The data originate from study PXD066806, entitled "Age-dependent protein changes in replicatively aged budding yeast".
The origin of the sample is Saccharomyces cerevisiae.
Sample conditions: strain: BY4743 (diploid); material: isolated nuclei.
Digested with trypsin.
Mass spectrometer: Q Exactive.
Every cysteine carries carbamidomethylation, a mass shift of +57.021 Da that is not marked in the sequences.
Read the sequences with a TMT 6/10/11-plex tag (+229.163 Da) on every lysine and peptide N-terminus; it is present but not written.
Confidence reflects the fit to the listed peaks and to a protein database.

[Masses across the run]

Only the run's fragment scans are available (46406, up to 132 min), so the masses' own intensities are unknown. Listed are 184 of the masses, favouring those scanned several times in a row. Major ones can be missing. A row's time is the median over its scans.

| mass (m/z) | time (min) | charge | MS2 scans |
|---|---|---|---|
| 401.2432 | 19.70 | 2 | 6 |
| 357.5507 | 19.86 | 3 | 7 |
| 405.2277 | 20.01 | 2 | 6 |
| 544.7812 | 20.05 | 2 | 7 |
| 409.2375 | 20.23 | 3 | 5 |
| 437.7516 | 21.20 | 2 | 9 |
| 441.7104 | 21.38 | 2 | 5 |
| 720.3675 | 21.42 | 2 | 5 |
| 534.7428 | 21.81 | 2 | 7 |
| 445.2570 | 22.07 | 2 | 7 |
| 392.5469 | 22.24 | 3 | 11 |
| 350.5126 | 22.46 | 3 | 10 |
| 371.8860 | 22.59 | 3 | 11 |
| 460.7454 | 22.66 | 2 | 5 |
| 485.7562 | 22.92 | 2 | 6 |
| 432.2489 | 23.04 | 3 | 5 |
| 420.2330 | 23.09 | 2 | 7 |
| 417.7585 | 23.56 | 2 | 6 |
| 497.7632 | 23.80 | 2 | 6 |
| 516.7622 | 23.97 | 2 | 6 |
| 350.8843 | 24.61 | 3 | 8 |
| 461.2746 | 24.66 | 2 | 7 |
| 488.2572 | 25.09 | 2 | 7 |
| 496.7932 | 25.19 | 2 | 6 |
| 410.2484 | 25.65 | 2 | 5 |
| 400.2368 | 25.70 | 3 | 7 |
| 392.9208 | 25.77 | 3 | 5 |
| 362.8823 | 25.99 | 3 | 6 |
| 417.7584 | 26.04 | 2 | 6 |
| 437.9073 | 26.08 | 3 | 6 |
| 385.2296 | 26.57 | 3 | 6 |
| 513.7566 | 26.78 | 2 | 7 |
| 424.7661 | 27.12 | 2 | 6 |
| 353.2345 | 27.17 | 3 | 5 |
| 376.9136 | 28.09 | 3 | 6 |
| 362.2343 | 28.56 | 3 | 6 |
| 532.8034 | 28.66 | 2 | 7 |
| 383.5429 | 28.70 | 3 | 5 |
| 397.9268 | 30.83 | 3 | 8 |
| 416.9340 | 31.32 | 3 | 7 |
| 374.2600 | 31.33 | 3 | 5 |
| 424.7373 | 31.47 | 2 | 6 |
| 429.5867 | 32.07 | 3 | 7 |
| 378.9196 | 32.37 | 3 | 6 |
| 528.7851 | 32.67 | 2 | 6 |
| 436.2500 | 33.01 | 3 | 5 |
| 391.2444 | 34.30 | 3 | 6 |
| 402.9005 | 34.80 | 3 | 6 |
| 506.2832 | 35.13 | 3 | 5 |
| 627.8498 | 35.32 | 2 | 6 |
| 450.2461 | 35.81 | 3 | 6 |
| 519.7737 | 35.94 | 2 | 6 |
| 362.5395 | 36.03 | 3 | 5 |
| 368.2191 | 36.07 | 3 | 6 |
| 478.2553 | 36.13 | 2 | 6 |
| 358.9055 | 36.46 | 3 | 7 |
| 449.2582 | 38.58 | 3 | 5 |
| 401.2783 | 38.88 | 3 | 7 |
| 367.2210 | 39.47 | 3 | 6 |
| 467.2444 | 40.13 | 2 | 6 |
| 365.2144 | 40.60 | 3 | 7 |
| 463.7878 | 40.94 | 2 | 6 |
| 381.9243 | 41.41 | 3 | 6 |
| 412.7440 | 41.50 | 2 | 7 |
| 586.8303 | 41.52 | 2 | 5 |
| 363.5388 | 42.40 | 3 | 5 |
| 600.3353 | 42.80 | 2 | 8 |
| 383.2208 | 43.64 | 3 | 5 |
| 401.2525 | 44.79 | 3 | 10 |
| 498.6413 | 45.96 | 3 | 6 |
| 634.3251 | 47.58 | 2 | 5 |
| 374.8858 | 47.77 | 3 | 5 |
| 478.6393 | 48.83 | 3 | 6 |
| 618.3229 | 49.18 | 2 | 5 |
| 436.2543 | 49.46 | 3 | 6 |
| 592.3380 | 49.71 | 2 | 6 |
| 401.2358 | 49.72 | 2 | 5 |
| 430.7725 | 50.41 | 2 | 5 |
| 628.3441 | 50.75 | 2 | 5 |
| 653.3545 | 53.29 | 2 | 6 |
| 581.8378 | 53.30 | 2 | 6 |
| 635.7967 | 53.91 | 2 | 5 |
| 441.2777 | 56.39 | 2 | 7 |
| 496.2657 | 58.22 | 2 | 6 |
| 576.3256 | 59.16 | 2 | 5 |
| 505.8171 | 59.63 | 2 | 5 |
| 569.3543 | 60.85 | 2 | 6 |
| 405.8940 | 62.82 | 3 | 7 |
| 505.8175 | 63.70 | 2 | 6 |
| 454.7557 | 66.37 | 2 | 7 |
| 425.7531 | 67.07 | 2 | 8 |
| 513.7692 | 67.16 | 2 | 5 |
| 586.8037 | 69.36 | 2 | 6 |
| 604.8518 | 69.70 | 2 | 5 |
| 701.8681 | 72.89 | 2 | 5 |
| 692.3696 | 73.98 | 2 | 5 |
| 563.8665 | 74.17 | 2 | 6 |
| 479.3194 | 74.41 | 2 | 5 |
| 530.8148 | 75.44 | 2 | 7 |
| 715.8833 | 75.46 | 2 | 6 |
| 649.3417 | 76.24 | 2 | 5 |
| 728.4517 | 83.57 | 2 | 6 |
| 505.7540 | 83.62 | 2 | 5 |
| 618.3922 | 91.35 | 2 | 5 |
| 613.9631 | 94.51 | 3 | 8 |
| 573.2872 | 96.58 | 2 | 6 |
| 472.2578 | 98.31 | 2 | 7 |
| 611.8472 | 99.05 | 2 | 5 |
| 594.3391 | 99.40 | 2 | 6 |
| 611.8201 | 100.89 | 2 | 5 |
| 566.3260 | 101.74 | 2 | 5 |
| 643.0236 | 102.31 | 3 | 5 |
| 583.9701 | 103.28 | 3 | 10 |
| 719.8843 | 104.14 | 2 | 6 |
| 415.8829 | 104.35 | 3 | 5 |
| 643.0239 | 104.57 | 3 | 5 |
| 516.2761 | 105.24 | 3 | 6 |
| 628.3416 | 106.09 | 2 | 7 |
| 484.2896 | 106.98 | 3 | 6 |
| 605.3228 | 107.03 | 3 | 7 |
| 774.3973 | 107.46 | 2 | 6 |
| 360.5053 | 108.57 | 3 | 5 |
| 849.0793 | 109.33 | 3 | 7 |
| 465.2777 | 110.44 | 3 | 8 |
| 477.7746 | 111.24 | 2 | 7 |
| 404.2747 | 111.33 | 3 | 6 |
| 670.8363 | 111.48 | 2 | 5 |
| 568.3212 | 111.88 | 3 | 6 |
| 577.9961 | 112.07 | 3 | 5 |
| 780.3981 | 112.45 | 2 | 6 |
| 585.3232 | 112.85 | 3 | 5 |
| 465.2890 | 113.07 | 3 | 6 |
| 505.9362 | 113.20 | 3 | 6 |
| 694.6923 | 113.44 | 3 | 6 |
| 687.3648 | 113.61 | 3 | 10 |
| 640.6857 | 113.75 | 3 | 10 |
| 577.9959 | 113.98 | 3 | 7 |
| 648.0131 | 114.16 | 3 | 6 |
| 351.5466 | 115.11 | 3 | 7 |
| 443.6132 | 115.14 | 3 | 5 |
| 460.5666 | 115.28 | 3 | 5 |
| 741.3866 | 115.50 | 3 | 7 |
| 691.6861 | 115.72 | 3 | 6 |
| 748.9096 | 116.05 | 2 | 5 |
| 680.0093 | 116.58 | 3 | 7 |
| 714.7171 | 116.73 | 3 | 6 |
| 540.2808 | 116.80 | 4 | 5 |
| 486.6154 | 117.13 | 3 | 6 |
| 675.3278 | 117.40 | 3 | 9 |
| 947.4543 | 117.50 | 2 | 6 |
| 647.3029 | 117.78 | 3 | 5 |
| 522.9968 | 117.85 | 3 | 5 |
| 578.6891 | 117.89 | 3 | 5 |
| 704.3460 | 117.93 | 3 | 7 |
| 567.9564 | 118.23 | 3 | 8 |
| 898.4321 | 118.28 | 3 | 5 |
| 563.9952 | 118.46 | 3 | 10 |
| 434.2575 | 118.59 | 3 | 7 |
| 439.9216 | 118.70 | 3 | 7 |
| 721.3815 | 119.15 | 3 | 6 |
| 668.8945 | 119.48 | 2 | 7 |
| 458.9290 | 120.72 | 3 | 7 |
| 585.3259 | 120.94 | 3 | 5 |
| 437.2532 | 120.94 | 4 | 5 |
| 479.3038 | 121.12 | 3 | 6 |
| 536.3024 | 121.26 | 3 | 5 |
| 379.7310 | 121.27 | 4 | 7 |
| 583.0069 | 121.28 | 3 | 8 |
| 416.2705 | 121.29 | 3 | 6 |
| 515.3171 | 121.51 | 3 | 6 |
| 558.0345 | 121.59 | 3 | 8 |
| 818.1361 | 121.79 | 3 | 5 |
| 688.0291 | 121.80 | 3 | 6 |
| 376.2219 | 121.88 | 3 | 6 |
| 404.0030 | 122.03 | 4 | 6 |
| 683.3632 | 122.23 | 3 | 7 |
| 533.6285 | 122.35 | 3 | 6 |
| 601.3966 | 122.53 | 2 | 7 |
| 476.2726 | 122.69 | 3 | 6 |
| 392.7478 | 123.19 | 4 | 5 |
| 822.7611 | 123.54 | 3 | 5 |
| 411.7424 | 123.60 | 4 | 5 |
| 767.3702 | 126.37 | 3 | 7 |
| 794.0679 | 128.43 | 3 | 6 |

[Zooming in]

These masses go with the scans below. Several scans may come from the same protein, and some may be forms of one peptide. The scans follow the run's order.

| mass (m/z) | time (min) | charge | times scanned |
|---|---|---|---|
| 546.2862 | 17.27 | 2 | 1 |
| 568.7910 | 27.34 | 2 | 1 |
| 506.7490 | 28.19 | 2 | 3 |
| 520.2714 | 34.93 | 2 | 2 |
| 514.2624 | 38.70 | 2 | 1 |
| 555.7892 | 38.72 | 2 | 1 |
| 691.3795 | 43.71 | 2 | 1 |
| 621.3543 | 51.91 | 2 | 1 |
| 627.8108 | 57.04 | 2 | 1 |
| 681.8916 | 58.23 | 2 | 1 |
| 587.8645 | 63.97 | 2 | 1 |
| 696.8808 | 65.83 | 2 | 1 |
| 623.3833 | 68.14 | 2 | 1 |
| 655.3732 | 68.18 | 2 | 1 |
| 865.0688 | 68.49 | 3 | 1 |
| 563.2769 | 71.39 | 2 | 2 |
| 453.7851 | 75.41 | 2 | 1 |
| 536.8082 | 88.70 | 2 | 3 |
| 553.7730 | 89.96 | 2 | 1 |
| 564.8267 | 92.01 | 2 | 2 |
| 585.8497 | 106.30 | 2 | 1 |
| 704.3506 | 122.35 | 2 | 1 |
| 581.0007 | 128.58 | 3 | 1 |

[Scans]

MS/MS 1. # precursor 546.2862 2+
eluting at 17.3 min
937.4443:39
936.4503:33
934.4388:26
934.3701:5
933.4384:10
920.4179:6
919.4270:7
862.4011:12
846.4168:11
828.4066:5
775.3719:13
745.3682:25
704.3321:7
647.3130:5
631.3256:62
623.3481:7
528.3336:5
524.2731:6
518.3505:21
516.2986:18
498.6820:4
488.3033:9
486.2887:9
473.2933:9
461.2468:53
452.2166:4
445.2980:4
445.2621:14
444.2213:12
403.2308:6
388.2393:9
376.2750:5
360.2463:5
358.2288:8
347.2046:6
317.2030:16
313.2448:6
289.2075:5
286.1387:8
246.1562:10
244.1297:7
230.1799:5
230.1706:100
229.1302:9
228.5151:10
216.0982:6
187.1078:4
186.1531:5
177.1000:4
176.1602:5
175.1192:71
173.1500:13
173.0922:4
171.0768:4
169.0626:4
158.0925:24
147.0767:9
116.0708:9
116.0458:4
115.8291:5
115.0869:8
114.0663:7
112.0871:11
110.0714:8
Fragment annotation:
230.1706	intact tag
175.1192	y(1)
631.3256	b(5)
461.2468	y(4)
745.3682	b(6)
158.0925	y(1)-NH3
516.2986	b(4)
317.2030	b(1)
445.2621	b(3)
775.3719	y(8)
444.2213	y(4)-NH3
112.0871	immonium R-NH3
846.4168	b(7)
246.1562	y(2)
388.2393	b(2)
488.3033	a(4)
229.1302	y(2)-NH3
704.3321	y(7)
347.2046	y(3)
216.0982	internal NT
828.4066	b(7)-H2O
647.3130	y(6)
289.2075	a(1)
360.2463	a(2)
173.0922	internal TA
Rank 1: SAGADNTAR
ID confidence: 0.99

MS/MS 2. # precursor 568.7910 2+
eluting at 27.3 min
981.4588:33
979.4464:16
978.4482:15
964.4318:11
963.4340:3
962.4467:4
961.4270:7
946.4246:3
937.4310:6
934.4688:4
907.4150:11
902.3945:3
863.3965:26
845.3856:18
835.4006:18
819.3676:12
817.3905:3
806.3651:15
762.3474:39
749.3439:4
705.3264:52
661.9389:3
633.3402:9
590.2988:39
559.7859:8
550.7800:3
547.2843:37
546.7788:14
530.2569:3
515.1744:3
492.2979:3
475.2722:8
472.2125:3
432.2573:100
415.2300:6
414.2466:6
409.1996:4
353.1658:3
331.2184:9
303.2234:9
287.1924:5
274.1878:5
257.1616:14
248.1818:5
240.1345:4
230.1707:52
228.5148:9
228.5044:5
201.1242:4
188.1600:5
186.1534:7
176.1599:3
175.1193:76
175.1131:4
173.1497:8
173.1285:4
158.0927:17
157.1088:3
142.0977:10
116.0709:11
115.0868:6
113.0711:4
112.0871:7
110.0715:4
Fragment annotation:
432.2573	y(4)
175.1193	y(1)
705.3264	b(5)
230.1707	intact tag
590.2988	b(4)
762.3474	b(6)
547.2843	y(5)
863.3965	b(7)
835.4006	a(7)
845.3856	b(7)-H2O
158.0927	y(1)-NH3
806.3651	y(8)
257.1616	y(2)-NH3
331.2184	b(1)
303.2234	a(1)
475.2722	b(3)
559.7859	parent-H2O(2+)
112.0871	immonium R-NH3
415.2300	y(4)-NH3
414.2466	y(4)-H2O
274.1878	y(2)
201.1242	internal TV
173.1285	internal TV-CO
749.3439	y(7)
157.1088	y(1)-H2O
530.2569	y(5)-NH3
Rank 1: TGSDDGTVR
ID confidence: 0.99

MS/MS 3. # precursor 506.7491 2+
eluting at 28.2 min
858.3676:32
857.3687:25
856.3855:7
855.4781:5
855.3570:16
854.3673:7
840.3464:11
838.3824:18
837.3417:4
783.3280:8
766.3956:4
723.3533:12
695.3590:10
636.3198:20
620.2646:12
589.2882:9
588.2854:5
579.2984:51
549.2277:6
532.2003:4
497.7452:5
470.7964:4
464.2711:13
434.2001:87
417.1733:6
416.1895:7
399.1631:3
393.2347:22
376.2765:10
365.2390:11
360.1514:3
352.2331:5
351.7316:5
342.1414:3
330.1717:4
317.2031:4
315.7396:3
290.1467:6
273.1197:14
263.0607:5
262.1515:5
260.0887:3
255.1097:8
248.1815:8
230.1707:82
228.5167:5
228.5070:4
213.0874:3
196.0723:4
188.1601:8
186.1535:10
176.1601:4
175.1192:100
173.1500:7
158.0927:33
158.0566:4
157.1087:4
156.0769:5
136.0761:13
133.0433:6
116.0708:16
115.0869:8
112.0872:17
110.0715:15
Fragment annotation:
175.1192	y(1)
434.2001	y(4)
230.1707	intact tag
579.2984	b(3)
158.0927	y(1)-NH3
393.2347	b(1)
636.3198	b(4)
838.3824	b(6)
112.0872	immonium R-NH3
273.1197	y(2)-NH3
136.0761	immonium Y
464.2711	b(2)
620.2646	y(6)
723.3533	b(5)
365.2390	a(1)
695.3590	a(5)
416.1895	y(4)-H2O
417.1733	y(4)-NH3
549.2277	y(5)
290.1467	y(2)
497.7452	parent-H2O(2+)
532.2003	y(5)-NH3
157.1087	y(1)-H2O
360.1514	y(3)-NH3
260.0887	internal DGS
Rank 1: YADGSDR
ID confidence: 0.99

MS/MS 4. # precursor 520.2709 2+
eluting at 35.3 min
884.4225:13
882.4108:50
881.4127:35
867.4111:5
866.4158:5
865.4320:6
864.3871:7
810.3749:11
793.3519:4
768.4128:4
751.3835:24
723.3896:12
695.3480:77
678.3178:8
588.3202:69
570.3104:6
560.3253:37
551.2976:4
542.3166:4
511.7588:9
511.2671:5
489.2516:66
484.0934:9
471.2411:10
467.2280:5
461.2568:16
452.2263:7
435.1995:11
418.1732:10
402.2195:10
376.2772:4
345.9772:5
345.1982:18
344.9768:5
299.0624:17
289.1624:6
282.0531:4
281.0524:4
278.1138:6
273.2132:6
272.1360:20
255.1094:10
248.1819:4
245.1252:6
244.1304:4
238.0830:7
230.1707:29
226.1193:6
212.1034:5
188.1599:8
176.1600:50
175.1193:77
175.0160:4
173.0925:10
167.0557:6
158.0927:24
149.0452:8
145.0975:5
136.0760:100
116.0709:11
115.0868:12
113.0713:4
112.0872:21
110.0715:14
Fragment annotation:
136.0760	immonium Y
175.1193	y(1)
695.3480	y(6)
588.3202	b(4)
489.2516	b(3)
560.3253	a(4)
230.1707	intact tag
158.0927	y(1)-NH3
751.3835	b(5)
112.0872	immonium R-NH3
272.1360	y(2)-NH3
345.1982	b(1)
461.2568	a(3)
723.3896	a(5)
435.1995	y(3)-NH3
471.2411	b(3)-H2O
402.2195	b(2)
511.7588	parent-NH3(2+)
678.3178	y(6)-NH3
452.2263	y(3)
278.1138	internal YN
289.1624	y(2)
570.3104	b(4)-H2O
226.1193	internal GSV-H2O
865.4320	b(6)
511.2671	parent-H2O(2+)
551.2976	y(4)
244.1304	internal GSV
Rank 1: DGSVYNR
ID confidence: 0.99

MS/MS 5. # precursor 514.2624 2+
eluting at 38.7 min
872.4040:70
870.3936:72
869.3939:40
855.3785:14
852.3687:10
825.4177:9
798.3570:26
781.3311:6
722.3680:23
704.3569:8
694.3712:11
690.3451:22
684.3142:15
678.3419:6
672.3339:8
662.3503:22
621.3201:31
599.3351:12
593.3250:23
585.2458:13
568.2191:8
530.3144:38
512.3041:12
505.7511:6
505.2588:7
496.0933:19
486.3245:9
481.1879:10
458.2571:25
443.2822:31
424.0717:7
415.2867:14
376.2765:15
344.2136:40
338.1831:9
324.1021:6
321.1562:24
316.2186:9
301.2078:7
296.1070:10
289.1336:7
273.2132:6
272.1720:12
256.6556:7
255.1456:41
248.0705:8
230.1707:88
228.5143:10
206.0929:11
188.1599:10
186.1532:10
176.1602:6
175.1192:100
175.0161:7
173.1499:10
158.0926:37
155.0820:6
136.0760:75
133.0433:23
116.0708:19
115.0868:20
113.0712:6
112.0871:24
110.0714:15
Fragment annotation:
175.1192	y(1)
230.1707	intact tag
136.0760	immonium Y
344.2136	b(2)
158.0926	y(1)-NH3
621.3201	b(5)
458.2571	b(4)
112.0871	immonium R-NH3
593.3250	a(5)
722.3680	b(6)
684.3142	y(6)
694.3712	a(6)
316.2186	a(2)
704.3569	b(6)-H2O
505.2588	parent-H2O(2+)
289.1336	y(2)-NH3
505.7511	parent-NH3(2+)
Rank 1: GGGGYTMR
ID confidence: 0.98

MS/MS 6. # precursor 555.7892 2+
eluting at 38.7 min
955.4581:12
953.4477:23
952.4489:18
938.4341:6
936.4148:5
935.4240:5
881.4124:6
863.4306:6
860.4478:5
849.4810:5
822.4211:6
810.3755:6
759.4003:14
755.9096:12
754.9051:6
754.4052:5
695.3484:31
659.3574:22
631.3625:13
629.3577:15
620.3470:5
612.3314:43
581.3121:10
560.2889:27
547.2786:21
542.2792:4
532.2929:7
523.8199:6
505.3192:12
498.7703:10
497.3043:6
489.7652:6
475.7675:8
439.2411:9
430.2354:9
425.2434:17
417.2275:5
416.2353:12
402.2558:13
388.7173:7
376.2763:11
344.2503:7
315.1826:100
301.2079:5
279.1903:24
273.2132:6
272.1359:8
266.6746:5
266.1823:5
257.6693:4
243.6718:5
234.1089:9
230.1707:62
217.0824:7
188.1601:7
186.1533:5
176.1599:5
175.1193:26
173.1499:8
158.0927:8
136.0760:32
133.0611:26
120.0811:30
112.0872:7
Compared with scan 4, this peptide measures about 71.04 Da heavier. Shared peaks include scan 4's y(1) and y(6). Moved by the same mass: that scan's b(1) to 416.2353 (b(2) here), b(3) to 560.2889 (b(4) here), b(4) to 659.3574 (b(5) here), b(5) to 822.4211 (b(6) here).
Fragment annotation:
230.1707	intact tag
136.0760	immonium Y
695.3484	y(6)
560.2889	b(4)
175.1193	y(1)
659.3574	b(5)
547.2786	parent-NH3(2+)
631.3625	a(5)
416.2353	b(2)
158.0927	y(1)-NH3
272.1359	y(2)-NH3
532.2929	a(4)
112.0872	immonium R-NH3
822.4211	b(6)
810.3755	y(7)
273.2132	a(1)
301.2079	b(1)
542.2792	b(4)-H2O
Rank 1: ADGSVYNR
ID confidence: 0.99

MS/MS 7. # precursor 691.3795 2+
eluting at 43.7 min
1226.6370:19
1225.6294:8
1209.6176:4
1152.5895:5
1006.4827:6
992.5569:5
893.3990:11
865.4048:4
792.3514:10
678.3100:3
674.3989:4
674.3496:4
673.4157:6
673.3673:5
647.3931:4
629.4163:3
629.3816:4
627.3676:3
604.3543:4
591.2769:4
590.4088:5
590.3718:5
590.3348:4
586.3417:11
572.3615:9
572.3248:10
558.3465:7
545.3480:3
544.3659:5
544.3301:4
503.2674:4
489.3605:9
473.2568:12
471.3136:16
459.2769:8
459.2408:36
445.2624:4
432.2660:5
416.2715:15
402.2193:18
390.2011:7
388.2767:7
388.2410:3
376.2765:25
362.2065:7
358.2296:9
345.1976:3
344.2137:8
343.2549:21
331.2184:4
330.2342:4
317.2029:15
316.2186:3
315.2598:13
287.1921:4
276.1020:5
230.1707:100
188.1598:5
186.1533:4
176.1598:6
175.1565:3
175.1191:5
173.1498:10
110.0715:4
Fragment annotation:
230.1707	intact tag
376.2765	y(1)
893.3990	b(7)
792.3514	b(6)
489.3605	y(2)
344.2137	y(4)-NH3(2+)
390.2011	b(1)
362.2065	a(1)
1006.4827	b(8)
992.5569	y(8)
590.4088	y(3)
865.4048	a(7)
591.2769	b(4)
678.3100	b(5)
Rank 1: CGGSSNTIK
ID confidence: 0.99

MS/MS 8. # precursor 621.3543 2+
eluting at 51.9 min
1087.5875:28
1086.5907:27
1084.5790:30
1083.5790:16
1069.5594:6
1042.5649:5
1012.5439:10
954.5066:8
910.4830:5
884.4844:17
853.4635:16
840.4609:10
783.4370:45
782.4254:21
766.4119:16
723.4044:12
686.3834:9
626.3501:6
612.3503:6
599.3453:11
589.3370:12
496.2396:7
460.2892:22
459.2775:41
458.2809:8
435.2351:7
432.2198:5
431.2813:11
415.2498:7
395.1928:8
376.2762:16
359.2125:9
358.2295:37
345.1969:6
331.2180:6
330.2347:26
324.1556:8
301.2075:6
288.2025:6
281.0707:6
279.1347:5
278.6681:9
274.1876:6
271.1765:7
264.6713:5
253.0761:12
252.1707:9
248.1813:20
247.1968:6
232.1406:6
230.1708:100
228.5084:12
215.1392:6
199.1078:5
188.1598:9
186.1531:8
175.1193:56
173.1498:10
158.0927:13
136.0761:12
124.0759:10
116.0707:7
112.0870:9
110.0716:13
Fragment annotation:
230.1708	intact tag
175.1193	y(1)
783.4370	y(7)
459.2775	b(2)
358.2295	b(1)
330.2347	a(1)
460.2892	y(4)
782.4254	b(5)
884.4844	y(8)
853.4635	b(6)
766.4119	y(7)-NH3
158.0927	y(1)-NH3
589.3370	y(5)
431.2813	a(2)
686.3834	y(6)
112.0870	immonium R-NH3
954.5066	b(7)
324.1556	internal PPE
395.1928	internal PPEA
496.2396	internal PPEAT
271.1765	y(2)-NH3
288.2025	y(2)
215.1392	internal TL
612.3503	parent-H2O(2+)
199.1078	internal TP
Rank 1: QTPPEATLR
ID confidence: 0.99

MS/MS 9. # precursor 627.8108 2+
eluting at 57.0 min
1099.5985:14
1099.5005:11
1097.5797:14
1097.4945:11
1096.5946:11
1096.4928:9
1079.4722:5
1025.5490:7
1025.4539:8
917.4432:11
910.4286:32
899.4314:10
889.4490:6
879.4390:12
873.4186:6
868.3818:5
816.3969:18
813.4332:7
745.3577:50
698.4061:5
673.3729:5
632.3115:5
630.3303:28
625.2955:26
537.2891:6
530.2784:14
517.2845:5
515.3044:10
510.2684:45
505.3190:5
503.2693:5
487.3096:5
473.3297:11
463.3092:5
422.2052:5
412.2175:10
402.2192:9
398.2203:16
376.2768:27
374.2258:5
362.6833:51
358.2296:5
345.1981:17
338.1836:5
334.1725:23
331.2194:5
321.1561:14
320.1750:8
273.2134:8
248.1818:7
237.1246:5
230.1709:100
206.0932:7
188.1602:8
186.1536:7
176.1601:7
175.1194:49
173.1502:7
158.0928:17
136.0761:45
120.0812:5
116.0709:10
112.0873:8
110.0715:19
Fragment annotation:
230.1709	intact tag
745.3577	b(5)
175.1194	y(1)
510.2684	y(4)
136.0761	immonium Y
910.4286	y(8)
630.3303	b(4)
625.2955	y(5)
816.3969	b(6)
345.1981	b(1)
158.0928	y(1)-NH3
321.1561	y(2)-NH3
917.4432	b(7)
899.4314	b(7)-H2O
515.3044	b(3)
402.2192	b(2)
112.0873	immonium R-NH3
320.1750	y(2)-H2O
889.4490	a(7)
487.3096	a(3)
374.2258	a(2)
338.1836	y(2)
422.2052	y(3)-NH3
Rank 1: DGIDDATYR
ID confidence: 0.99

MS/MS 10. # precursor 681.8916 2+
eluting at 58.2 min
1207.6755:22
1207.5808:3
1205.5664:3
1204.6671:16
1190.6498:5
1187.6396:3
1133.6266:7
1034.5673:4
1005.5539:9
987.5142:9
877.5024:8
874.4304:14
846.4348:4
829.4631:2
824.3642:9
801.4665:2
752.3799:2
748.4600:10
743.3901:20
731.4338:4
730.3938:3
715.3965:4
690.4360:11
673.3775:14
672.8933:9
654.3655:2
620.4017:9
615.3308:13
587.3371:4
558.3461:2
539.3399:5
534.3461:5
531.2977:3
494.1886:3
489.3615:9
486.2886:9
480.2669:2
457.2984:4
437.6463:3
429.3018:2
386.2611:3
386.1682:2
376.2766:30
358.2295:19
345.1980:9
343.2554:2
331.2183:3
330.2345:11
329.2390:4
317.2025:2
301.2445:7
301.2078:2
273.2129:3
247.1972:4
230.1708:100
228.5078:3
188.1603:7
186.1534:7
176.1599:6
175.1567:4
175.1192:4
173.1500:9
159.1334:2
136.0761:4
Fragment annotation:
230.1708	intact tag
376.2766	y(1)
743.3901	b(4)
358.2295	b(1)
673.3775	parent-NH3(2+)
874.4304	b(5)
615.3308	b(3)
330.2345	a(1)
748.4600	y(4)
672.8933	parent-H2O(2+)
620.4017	y(3)
987.5142	b(6)
486.2886	b(2)
1005.5539	y(6)
489.3615	y(2)
877.5024	y(5)
715.3965	a(4)
587.3371	a(3)
731.4338	y(4)-NH3
846.4348	a(5)
386.1682	internal QEQ
Rank 1: QQEQMLK
ID confidence: 0.99

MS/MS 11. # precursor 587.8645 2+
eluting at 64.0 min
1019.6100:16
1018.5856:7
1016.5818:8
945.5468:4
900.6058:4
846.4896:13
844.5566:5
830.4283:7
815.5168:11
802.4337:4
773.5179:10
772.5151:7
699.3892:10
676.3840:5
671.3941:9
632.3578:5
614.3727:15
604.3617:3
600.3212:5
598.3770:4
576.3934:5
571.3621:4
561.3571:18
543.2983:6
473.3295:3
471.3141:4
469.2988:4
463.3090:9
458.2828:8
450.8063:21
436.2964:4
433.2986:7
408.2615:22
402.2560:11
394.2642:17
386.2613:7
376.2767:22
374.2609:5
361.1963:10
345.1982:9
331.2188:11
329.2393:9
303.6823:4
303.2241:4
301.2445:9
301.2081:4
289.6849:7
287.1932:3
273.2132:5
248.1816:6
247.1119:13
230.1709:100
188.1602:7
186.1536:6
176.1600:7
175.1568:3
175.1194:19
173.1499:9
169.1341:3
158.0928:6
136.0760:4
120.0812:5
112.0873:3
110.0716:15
Fragment annotation:
230.1709	intact tag
376.2767	y(1)
561.3571	y(4)
614.3727	b(4)
671.3941	b(5)
345.1982	b(1)
458.2828	b(2)
433.2986	y(2)
Rank 1: DIGVGAGK
ID confidence: 0.90

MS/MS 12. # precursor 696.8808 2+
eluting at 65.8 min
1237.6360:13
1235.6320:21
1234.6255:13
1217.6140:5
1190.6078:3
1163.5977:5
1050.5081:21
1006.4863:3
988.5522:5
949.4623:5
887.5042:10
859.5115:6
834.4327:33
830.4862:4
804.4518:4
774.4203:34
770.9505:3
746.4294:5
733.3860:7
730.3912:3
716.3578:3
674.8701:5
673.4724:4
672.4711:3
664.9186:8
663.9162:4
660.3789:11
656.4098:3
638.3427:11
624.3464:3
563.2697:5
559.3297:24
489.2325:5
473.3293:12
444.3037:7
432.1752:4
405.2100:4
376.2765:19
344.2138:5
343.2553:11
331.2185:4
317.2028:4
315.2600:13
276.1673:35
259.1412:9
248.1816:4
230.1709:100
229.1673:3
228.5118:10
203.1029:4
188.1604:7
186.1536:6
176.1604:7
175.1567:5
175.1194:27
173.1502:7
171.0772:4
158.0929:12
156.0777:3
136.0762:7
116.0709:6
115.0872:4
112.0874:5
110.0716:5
Fragment annotation:
230.1709	intact tag
276.1673	y(2)
774.4203	b(5)
834.4327	y(7)
175.1194	y(1)
559.3297	b(3)
1050.5081	y(9)
315.2600	a(1)
158.0929	y(1)-NH3
343.2553	b(1)
660.3789	b(4)
887.5042	b(6)
259.1412	y(2)-NH3
444.3037	b(2)
733.3860	y(6)
859.5115	a(6)
949.4623	y(8)
746.4294	a(5)
112.0874	immonium R-NH3
988.5522	b(7)
489.2325	y(4)-NH3
405.2100	y(3)
432.1752	internal TDTN
716.3578	y(6)-NH3
Rank 1: ITDTNITETR
ID confidence: 0.99

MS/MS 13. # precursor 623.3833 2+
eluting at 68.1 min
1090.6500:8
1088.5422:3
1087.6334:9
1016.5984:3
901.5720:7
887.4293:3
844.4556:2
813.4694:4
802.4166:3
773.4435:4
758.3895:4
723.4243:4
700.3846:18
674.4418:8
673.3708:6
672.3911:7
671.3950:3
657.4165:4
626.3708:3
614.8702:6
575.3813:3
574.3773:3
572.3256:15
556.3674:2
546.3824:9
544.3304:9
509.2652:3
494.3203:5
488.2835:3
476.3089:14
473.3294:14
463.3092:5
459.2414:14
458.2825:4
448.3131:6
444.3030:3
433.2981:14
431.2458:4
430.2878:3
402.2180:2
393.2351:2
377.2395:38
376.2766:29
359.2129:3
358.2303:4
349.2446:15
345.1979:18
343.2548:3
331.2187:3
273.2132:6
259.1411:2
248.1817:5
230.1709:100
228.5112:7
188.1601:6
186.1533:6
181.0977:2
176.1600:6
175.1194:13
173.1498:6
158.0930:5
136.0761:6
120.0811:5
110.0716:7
Fragment annotation:
230.1709	intact tag
376.2766	y(1)
345.1979	b(1)
700.3846	b(4)
572.3256	b(3)
433.2981	y(2)
459.2414	b(2)
544.3304	a(3)
546.3824	y(3)
674.4418	y(4)
672.3911	a(4)
901.5720	y(6)
614.8702	parent-NH3(2+)
431.2458	a(2)
813.4694	b(5)
657.4165	y(4)-NH3
Rank 1: DNIQIGK
ID confidence: 0.99

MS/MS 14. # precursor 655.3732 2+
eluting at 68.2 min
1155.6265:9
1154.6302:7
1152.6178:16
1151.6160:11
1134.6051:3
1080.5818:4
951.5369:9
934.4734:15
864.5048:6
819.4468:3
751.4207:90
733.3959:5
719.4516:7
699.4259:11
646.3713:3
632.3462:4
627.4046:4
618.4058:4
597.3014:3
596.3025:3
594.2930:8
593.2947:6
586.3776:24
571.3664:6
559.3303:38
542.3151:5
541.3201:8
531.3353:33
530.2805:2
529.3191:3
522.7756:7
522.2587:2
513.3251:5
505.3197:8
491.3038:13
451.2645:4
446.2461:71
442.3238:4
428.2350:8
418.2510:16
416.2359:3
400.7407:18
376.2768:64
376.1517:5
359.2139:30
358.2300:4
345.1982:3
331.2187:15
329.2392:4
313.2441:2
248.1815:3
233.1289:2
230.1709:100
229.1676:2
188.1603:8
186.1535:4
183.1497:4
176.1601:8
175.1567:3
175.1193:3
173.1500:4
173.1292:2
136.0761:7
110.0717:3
Fragment annotation:
230.1709	intact tag
751.4207	y(4)
446.2461	b(2)
376.2768	y(1)
559.3303	b(3)
531.3353	a(3)
359.2139	b(1)
418.2510	a(2)
331.2187	a(1)
934.4734	b(6)
491.3038	y(2)
951.5369	y(6)
541.3201	b(3)-H2O
428.2350	b(2)-H2O
136.0761	immonium Y
864.5048	y(5)
376.1517	internal PYD
819.4468	b(5)
646.3713	parent-H2O(2+)
Rank 1: ESIPYDK
ID confidence: 0.50
Alternative assignments: another sequence or form [0.50]

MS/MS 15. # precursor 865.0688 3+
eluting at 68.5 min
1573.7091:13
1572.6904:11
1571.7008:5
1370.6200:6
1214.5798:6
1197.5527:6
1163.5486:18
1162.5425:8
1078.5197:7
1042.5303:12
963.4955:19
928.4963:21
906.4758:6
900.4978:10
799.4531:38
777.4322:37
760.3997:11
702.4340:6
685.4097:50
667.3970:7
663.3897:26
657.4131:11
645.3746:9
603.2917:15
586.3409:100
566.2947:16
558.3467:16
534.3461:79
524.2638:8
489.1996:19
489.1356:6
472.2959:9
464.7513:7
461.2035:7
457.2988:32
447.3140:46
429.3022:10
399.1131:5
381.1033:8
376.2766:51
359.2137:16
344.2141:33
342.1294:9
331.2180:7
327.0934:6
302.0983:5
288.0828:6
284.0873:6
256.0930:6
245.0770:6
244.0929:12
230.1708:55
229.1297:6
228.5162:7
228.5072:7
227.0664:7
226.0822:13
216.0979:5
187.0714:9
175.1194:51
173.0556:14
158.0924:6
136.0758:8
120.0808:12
Fragment annotation:
586.3409	b(3)
534.3461	y(3)
230.1708	intact tag
376.2766	y(1)
685.4097	b(4)
447.3140	y(2)
799.4531	b(5)
777.4322	y(5)
344.2141	b(1)
457.2988	b(2)
663.3897	y(4)
928.4963	b(6)
963.4955	y(7)
558.3467	a(3)
173.0556	internal GD
226.0822	internal NE-H2O
1042.5303	b(7)
244.0929	internal NE
760.3997	y(5)-NH3
657.4131	a(4)
429.3022	a(2)
900.4978	a(6)
187.0714	internal GE
645.3746	y(4)-H2O
667.3970	b(4)-H2O
227.0664	internal DE-H2O
1078.5197	y(8)
284.0873	internal GDE-H2O
1197.5527	b(9)-NH3
1214.5798	b(9)
245.0770	internal DE
288.0828	internal DGD
906.4758	y(6)
216.0979	internal NE-CO
302.0983	internal GDE
Rank 1: NLEVNENGDGDEDGENESAK
ID confidence: 0.99

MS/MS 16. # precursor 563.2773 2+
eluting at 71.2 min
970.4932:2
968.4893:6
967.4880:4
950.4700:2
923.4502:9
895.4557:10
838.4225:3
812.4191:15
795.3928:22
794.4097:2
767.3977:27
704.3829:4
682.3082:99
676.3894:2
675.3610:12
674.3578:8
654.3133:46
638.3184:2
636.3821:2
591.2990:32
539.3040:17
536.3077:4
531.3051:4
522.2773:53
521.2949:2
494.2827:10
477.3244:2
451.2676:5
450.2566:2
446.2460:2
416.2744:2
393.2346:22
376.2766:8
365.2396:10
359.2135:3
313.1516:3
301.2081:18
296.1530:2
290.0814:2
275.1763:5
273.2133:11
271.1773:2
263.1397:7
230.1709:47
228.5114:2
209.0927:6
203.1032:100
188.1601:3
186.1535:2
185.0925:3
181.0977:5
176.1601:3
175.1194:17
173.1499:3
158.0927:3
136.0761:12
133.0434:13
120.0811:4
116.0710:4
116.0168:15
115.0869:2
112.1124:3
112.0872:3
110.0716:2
Fragment annotation:
203.1032	y(2)
682.3082	b(3)
522.2773	b(2)
230.1709	intact tag
654.3133	a(3)
767.3977	a(4)
393.2346	b(1)
795.3928	b(4)
133.0434	immonium C(cam)
136.0761	immonium Y
494.2827	a(2)
895.4557	a(5)
365.2396	a(1)
923.4502	b(5)
313.1516	y(3)-H2O
185.0925	y(2)-H2O
290.0814	internal EC
Rank 1: YECLQPS
ID confidence: 0.90

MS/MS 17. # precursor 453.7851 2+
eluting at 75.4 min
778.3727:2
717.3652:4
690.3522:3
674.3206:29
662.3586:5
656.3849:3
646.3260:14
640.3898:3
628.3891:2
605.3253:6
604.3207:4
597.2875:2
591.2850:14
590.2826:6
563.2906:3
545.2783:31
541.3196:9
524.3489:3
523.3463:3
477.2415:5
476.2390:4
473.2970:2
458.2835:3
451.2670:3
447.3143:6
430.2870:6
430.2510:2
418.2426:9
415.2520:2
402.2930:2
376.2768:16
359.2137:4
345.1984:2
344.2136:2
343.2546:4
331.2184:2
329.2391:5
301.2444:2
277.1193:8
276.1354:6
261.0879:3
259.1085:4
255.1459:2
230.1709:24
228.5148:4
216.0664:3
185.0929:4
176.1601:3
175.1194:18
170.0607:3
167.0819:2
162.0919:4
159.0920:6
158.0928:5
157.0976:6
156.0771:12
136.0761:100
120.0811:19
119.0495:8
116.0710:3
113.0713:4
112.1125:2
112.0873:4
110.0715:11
Fragment annotation: -
Rank 1: no confident match

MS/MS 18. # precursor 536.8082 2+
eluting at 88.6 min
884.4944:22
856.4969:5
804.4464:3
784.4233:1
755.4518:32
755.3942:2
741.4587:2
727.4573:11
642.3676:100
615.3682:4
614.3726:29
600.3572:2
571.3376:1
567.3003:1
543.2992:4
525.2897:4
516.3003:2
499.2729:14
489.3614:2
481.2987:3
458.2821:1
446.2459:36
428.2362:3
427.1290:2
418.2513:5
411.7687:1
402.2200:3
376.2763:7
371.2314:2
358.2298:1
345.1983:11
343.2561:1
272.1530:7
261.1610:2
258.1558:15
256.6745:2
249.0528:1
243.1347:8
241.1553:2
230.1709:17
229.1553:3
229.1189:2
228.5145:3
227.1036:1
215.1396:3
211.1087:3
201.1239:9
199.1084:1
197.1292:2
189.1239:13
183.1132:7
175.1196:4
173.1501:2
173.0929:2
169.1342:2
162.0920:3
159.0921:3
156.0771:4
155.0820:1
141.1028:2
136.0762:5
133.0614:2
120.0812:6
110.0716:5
Fragment annotation:
642.3676	b(4)
446.2459	b(2)
755.4518	b(5)
614.3726	a(4)
884.4944	b(6)
230.1709	intact tag
189.1239	y(2)
727.4573	a(5)
345.1983	b(1)
201.1239	internal EV-CO
243.1347	internal IE
418.2513	a(2)
856.4969	a(6)
525.2897	b(3)-H2O
543.2992	b(3)
215.1396	internal IE-CO
211.1087	internal EV-H2O
428.2362	b(2)-H2O
169.1342	internal PV-CO
229.1189	internal EV
197.1292	internal PV
199.1084	internal TP
Rank 1: DTPVIEVA
ID confidence: 0.98

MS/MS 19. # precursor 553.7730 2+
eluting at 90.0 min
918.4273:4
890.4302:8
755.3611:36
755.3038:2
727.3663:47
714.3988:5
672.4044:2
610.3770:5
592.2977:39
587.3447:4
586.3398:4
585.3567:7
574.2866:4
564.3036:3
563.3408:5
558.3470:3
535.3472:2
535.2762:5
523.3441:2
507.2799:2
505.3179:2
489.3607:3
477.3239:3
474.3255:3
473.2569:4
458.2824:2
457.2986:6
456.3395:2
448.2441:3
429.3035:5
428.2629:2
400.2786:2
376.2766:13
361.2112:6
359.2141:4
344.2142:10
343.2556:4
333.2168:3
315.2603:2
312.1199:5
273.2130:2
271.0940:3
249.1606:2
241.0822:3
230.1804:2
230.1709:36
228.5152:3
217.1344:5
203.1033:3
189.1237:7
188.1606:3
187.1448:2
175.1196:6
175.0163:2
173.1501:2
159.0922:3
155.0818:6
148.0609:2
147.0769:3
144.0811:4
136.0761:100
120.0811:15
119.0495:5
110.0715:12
Fragment annotation:
136.0761	immonium Y
727.3663	a(5)
592.2977	b(4)
755.3611	b(5)
230.1709	intact tag
890.4302	a(6)
189.1237	y(2)
361.2112	b(1)
535.2762	b(3)
574.2866	b(4)-H2O
918.4273	b(6)
448.2441	b(2)
333.2168	a(1)
564.3036	a(4)
507.2799	a(3)
Rank 1: MSSGYYLG
ID confidence: 0.95

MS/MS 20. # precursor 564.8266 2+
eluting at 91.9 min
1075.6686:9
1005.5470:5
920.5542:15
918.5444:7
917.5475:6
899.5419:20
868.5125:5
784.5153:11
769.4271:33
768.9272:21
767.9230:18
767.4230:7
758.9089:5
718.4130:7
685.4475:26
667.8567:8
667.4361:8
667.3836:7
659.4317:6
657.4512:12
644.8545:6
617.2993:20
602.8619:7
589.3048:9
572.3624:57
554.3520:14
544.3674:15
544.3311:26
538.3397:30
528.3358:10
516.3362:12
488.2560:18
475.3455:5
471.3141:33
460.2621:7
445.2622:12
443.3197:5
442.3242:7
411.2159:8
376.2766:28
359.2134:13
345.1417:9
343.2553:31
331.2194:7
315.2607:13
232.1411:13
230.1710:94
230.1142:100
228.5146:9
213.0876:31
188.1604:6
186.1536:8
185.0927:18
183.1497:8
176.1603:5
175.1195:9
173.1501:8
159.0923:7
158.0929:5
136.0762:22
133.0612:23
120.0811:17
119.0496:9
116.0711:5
Fragment annotation:
230.1142	y(2)
230.1710	intact tag
572.3624	b(3)
471.3141	b(2)
213.0876	y(2)-NH3
343.2553	b(1)
685.4475	b(4)
133.0612	y(1)
899.5419	b(6)
544.3674	a(3)
554.3520	b(3)-H2O
315.2607	a(1)
657.4512	a(4)
784.5153	b(5)
345.1417	y(3)
667.4361	b(4)-H2O
443.3197	a(2)
Rank 1: LQTIVDPN
ID confidence: 0.99

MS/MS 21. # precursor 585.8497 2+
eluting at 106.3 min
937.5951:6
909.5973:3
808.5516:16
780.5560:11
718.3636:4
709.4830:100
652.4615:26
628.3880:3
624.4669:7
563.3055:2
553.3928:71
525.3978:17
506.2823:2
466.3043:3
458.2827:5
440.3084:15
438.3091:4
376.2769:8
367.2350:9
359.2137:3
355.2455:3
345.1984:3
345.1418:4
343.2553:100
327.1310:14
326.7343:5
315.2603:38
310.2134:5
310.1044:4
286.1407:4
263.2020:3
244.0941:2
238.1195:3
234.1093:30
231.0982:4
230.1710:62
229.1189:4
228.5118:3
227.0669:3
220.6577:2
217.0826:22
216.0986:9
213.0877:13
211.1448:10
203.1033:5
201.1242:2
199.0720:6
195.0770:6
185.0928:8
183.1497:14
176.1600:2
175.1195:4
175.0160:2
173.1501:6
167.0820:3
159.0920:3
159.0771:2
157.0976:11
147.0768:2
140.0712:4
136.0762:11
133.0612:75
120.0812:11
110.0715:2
Fragment annotation:
343.2553	b(1)
709.4830	b(5)
133.0612	y(1)
553.3928	b(3)
230.1710	intact tag
315.2603	a(1)
234.1093	y(2)
652.4615	b(4)
217.0826	y(2)-NH3
525.3978	a(3)
808.5516	b(6)
440.3084	b(2)
183.1497	internal PI-CO
213.0877	internal ET-H2O
157.0976	internal VG
780.5560	a(6)
211.1448	internal PI
367.2350	internal PIVG
216.0986	y(2)-H2O
624.4669	a(4)
937.5951	b(7)
310.2134	internal PIV
203.1033	internal ET-CO
231.0982	internal ET
229.1189	internal VE
286.1407	internal GVE
345.1418	y(3)-H2O
909.5973	a(7)
466.3043	internal PIVGV
201.1242	internal VE-CO
Rank 1: IPIVGVETN
ID confidence: 0.99

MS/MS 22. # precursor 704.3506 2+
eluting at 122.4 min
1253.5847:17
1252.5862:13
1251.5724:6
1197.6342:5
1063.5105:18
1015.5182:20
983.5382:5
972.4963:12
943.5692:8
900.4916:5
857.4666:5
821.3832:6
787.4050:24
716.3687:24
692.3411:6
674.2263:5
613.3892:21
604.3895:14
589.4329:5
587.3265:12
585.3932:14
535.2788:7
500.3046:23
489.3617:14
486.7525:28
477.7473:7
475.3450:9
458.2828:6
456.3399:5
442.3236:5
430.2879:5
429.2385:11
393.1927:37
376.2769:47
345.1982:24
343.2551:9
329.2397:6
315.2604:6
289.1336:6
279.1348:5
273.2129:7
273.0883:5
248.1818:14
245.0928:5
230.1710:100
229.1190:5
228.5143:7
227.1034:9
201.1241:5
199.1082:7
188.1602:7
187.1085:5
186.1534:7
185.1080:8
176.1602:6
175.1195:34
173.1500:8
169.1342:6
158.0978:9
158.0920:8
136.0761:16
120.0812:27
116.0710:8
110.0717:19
Fragment annotation:
230.1710	intact tag
393.1927	y(3)
175.1195	y(1)
345.1982	b(1)
716.3687	b(4)
787.4050	b(5)
1015.5182	b(7)
1063.5105	y(9)
587.3265	b(3)
158.0920	y(1)-NH3
821.3832	y(7)
458.2828	b(2)
289.1336	y(2)-NH3
692.3411	y(6)
430.2879	a(2)
900.4916	b(6)
Rank 1: DLEEALDSMR
ID confidence: 0.99

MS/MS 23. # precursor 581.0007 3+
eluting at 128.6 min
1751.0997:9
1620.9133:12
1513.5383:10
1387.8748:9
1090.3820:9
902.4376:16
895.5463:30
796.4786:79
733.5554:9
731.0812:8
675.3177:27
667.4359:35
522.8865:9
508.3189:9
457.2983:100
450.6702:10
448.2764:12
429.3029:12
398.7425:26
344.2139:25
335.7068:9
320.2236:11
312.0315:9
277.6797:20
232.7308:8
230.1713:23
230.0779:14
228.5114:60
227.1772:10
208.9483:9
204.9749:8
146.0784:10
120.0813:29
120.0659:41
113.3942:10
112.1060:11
Fragment annotation:
457.2983	b(2)
796.4786	b(5)
120.0659	y(1)
667.4359	b(4)
895.5463	b(6)
344.2139	b(1)
230.1713	intact tag
230.0779	internal ND
429.3029	a(2)
227.1772	internal LI
Rank 1: NIPIEVVALINDTT
ID confidence: 0.90

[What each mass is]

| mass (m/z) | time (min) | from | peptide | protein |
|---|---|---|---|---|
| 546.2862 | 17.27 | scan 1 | SAGADNTAR | ERB1 |
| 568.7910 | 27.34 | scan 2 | TGSDDGTVR | ERB1 |
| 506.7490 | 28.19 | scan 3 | YADGSDR | ERB1 |
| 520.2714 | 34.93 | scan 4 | DGSVYNR | HXK2 |
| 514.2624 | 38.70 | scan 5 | GGGGYTMR | RPD3 |
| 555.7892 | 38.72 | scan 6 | ADGSVYNR | HXK2 |
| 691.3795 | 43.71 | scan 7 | CGGSSNTIK | CHA1 |
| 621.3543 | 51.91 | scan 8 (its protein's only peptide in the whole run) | QTPPEATLR | HOC1 (rests on one peptide) |
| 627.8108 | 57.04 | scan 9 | DGIDDATYR | RPD3 |
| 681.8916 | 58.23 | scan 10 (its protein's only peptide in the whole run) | QQEQMLK | DRS1 (rests on one peptide) |
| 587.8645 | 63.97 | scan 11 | DIGVGAGK | RPD3 |
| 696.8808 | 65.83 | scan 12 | ITDTNITETR | YPL109C |
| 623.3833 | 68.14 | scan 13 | DNIQIGK | YPL109C |
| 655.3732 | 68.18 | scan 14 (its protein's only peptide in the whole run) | ESIPYDK (only a guess) | LSC1, if the peptide is right (rests on one peptide) |
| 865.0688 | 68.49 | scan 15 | NLEVNENGDGDEDGENESAK | ERB1 |
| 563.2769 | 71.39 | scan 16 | YECLQPS | CHA1 |
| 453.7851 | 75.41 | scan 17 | unknown | - |
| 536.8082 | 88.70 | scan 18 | DTPVIEVA | CHA1 |
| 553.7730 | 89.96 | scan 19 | MSSGYYLG | HXK2 |
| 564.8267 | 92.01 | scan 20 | LQTIVDPN | ERB1 |
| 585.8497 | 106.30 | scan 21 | IPIVGVETN | CHA1 |
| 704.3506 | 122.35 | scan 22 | DLEEALDSMR | CHA1 |
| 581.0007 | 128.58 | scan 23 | NIPIEVVALINDTT | HXK2 |

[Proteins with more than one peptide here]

- Scans 1, 2, 3, 15 and 20: 5 peptides of Ribosome biogenesis protein ERB1 (ERB1, Q04660). These scans cover residues 116-123, 128-134, 454-462, 546-565 and 795-803 of its 807 residues.
- Scans 4, 6, 19 and 23: 4 peptides of Hexokinase-2 (HXK2, P04807). These scans cover residues 200-213, 304-311 and 416-423 of its 486 residues.
- Scans 5, 9 and 11: 3 peptides of Histone deacetylase RPD3 (RPD3, P32561). These scans cover residues 223-230, 240-248 and 309-316 of its 433 residues.
- Scans 7, 16, 18, 21 and 22: 5 peptides of Catabolic L-serine/threonine dehydratase (CHA1, P25379). These scans cover residues 27-33, 202-210, 316-334 and 337-344 of its 360 residues.
- Scans 12 and 13: 2 peptides of ABC1 family protein YPL109C, mitochondrial (YPL109C, Q02981). These scans cover residues 147-156 and 260-266 of its 657 residues.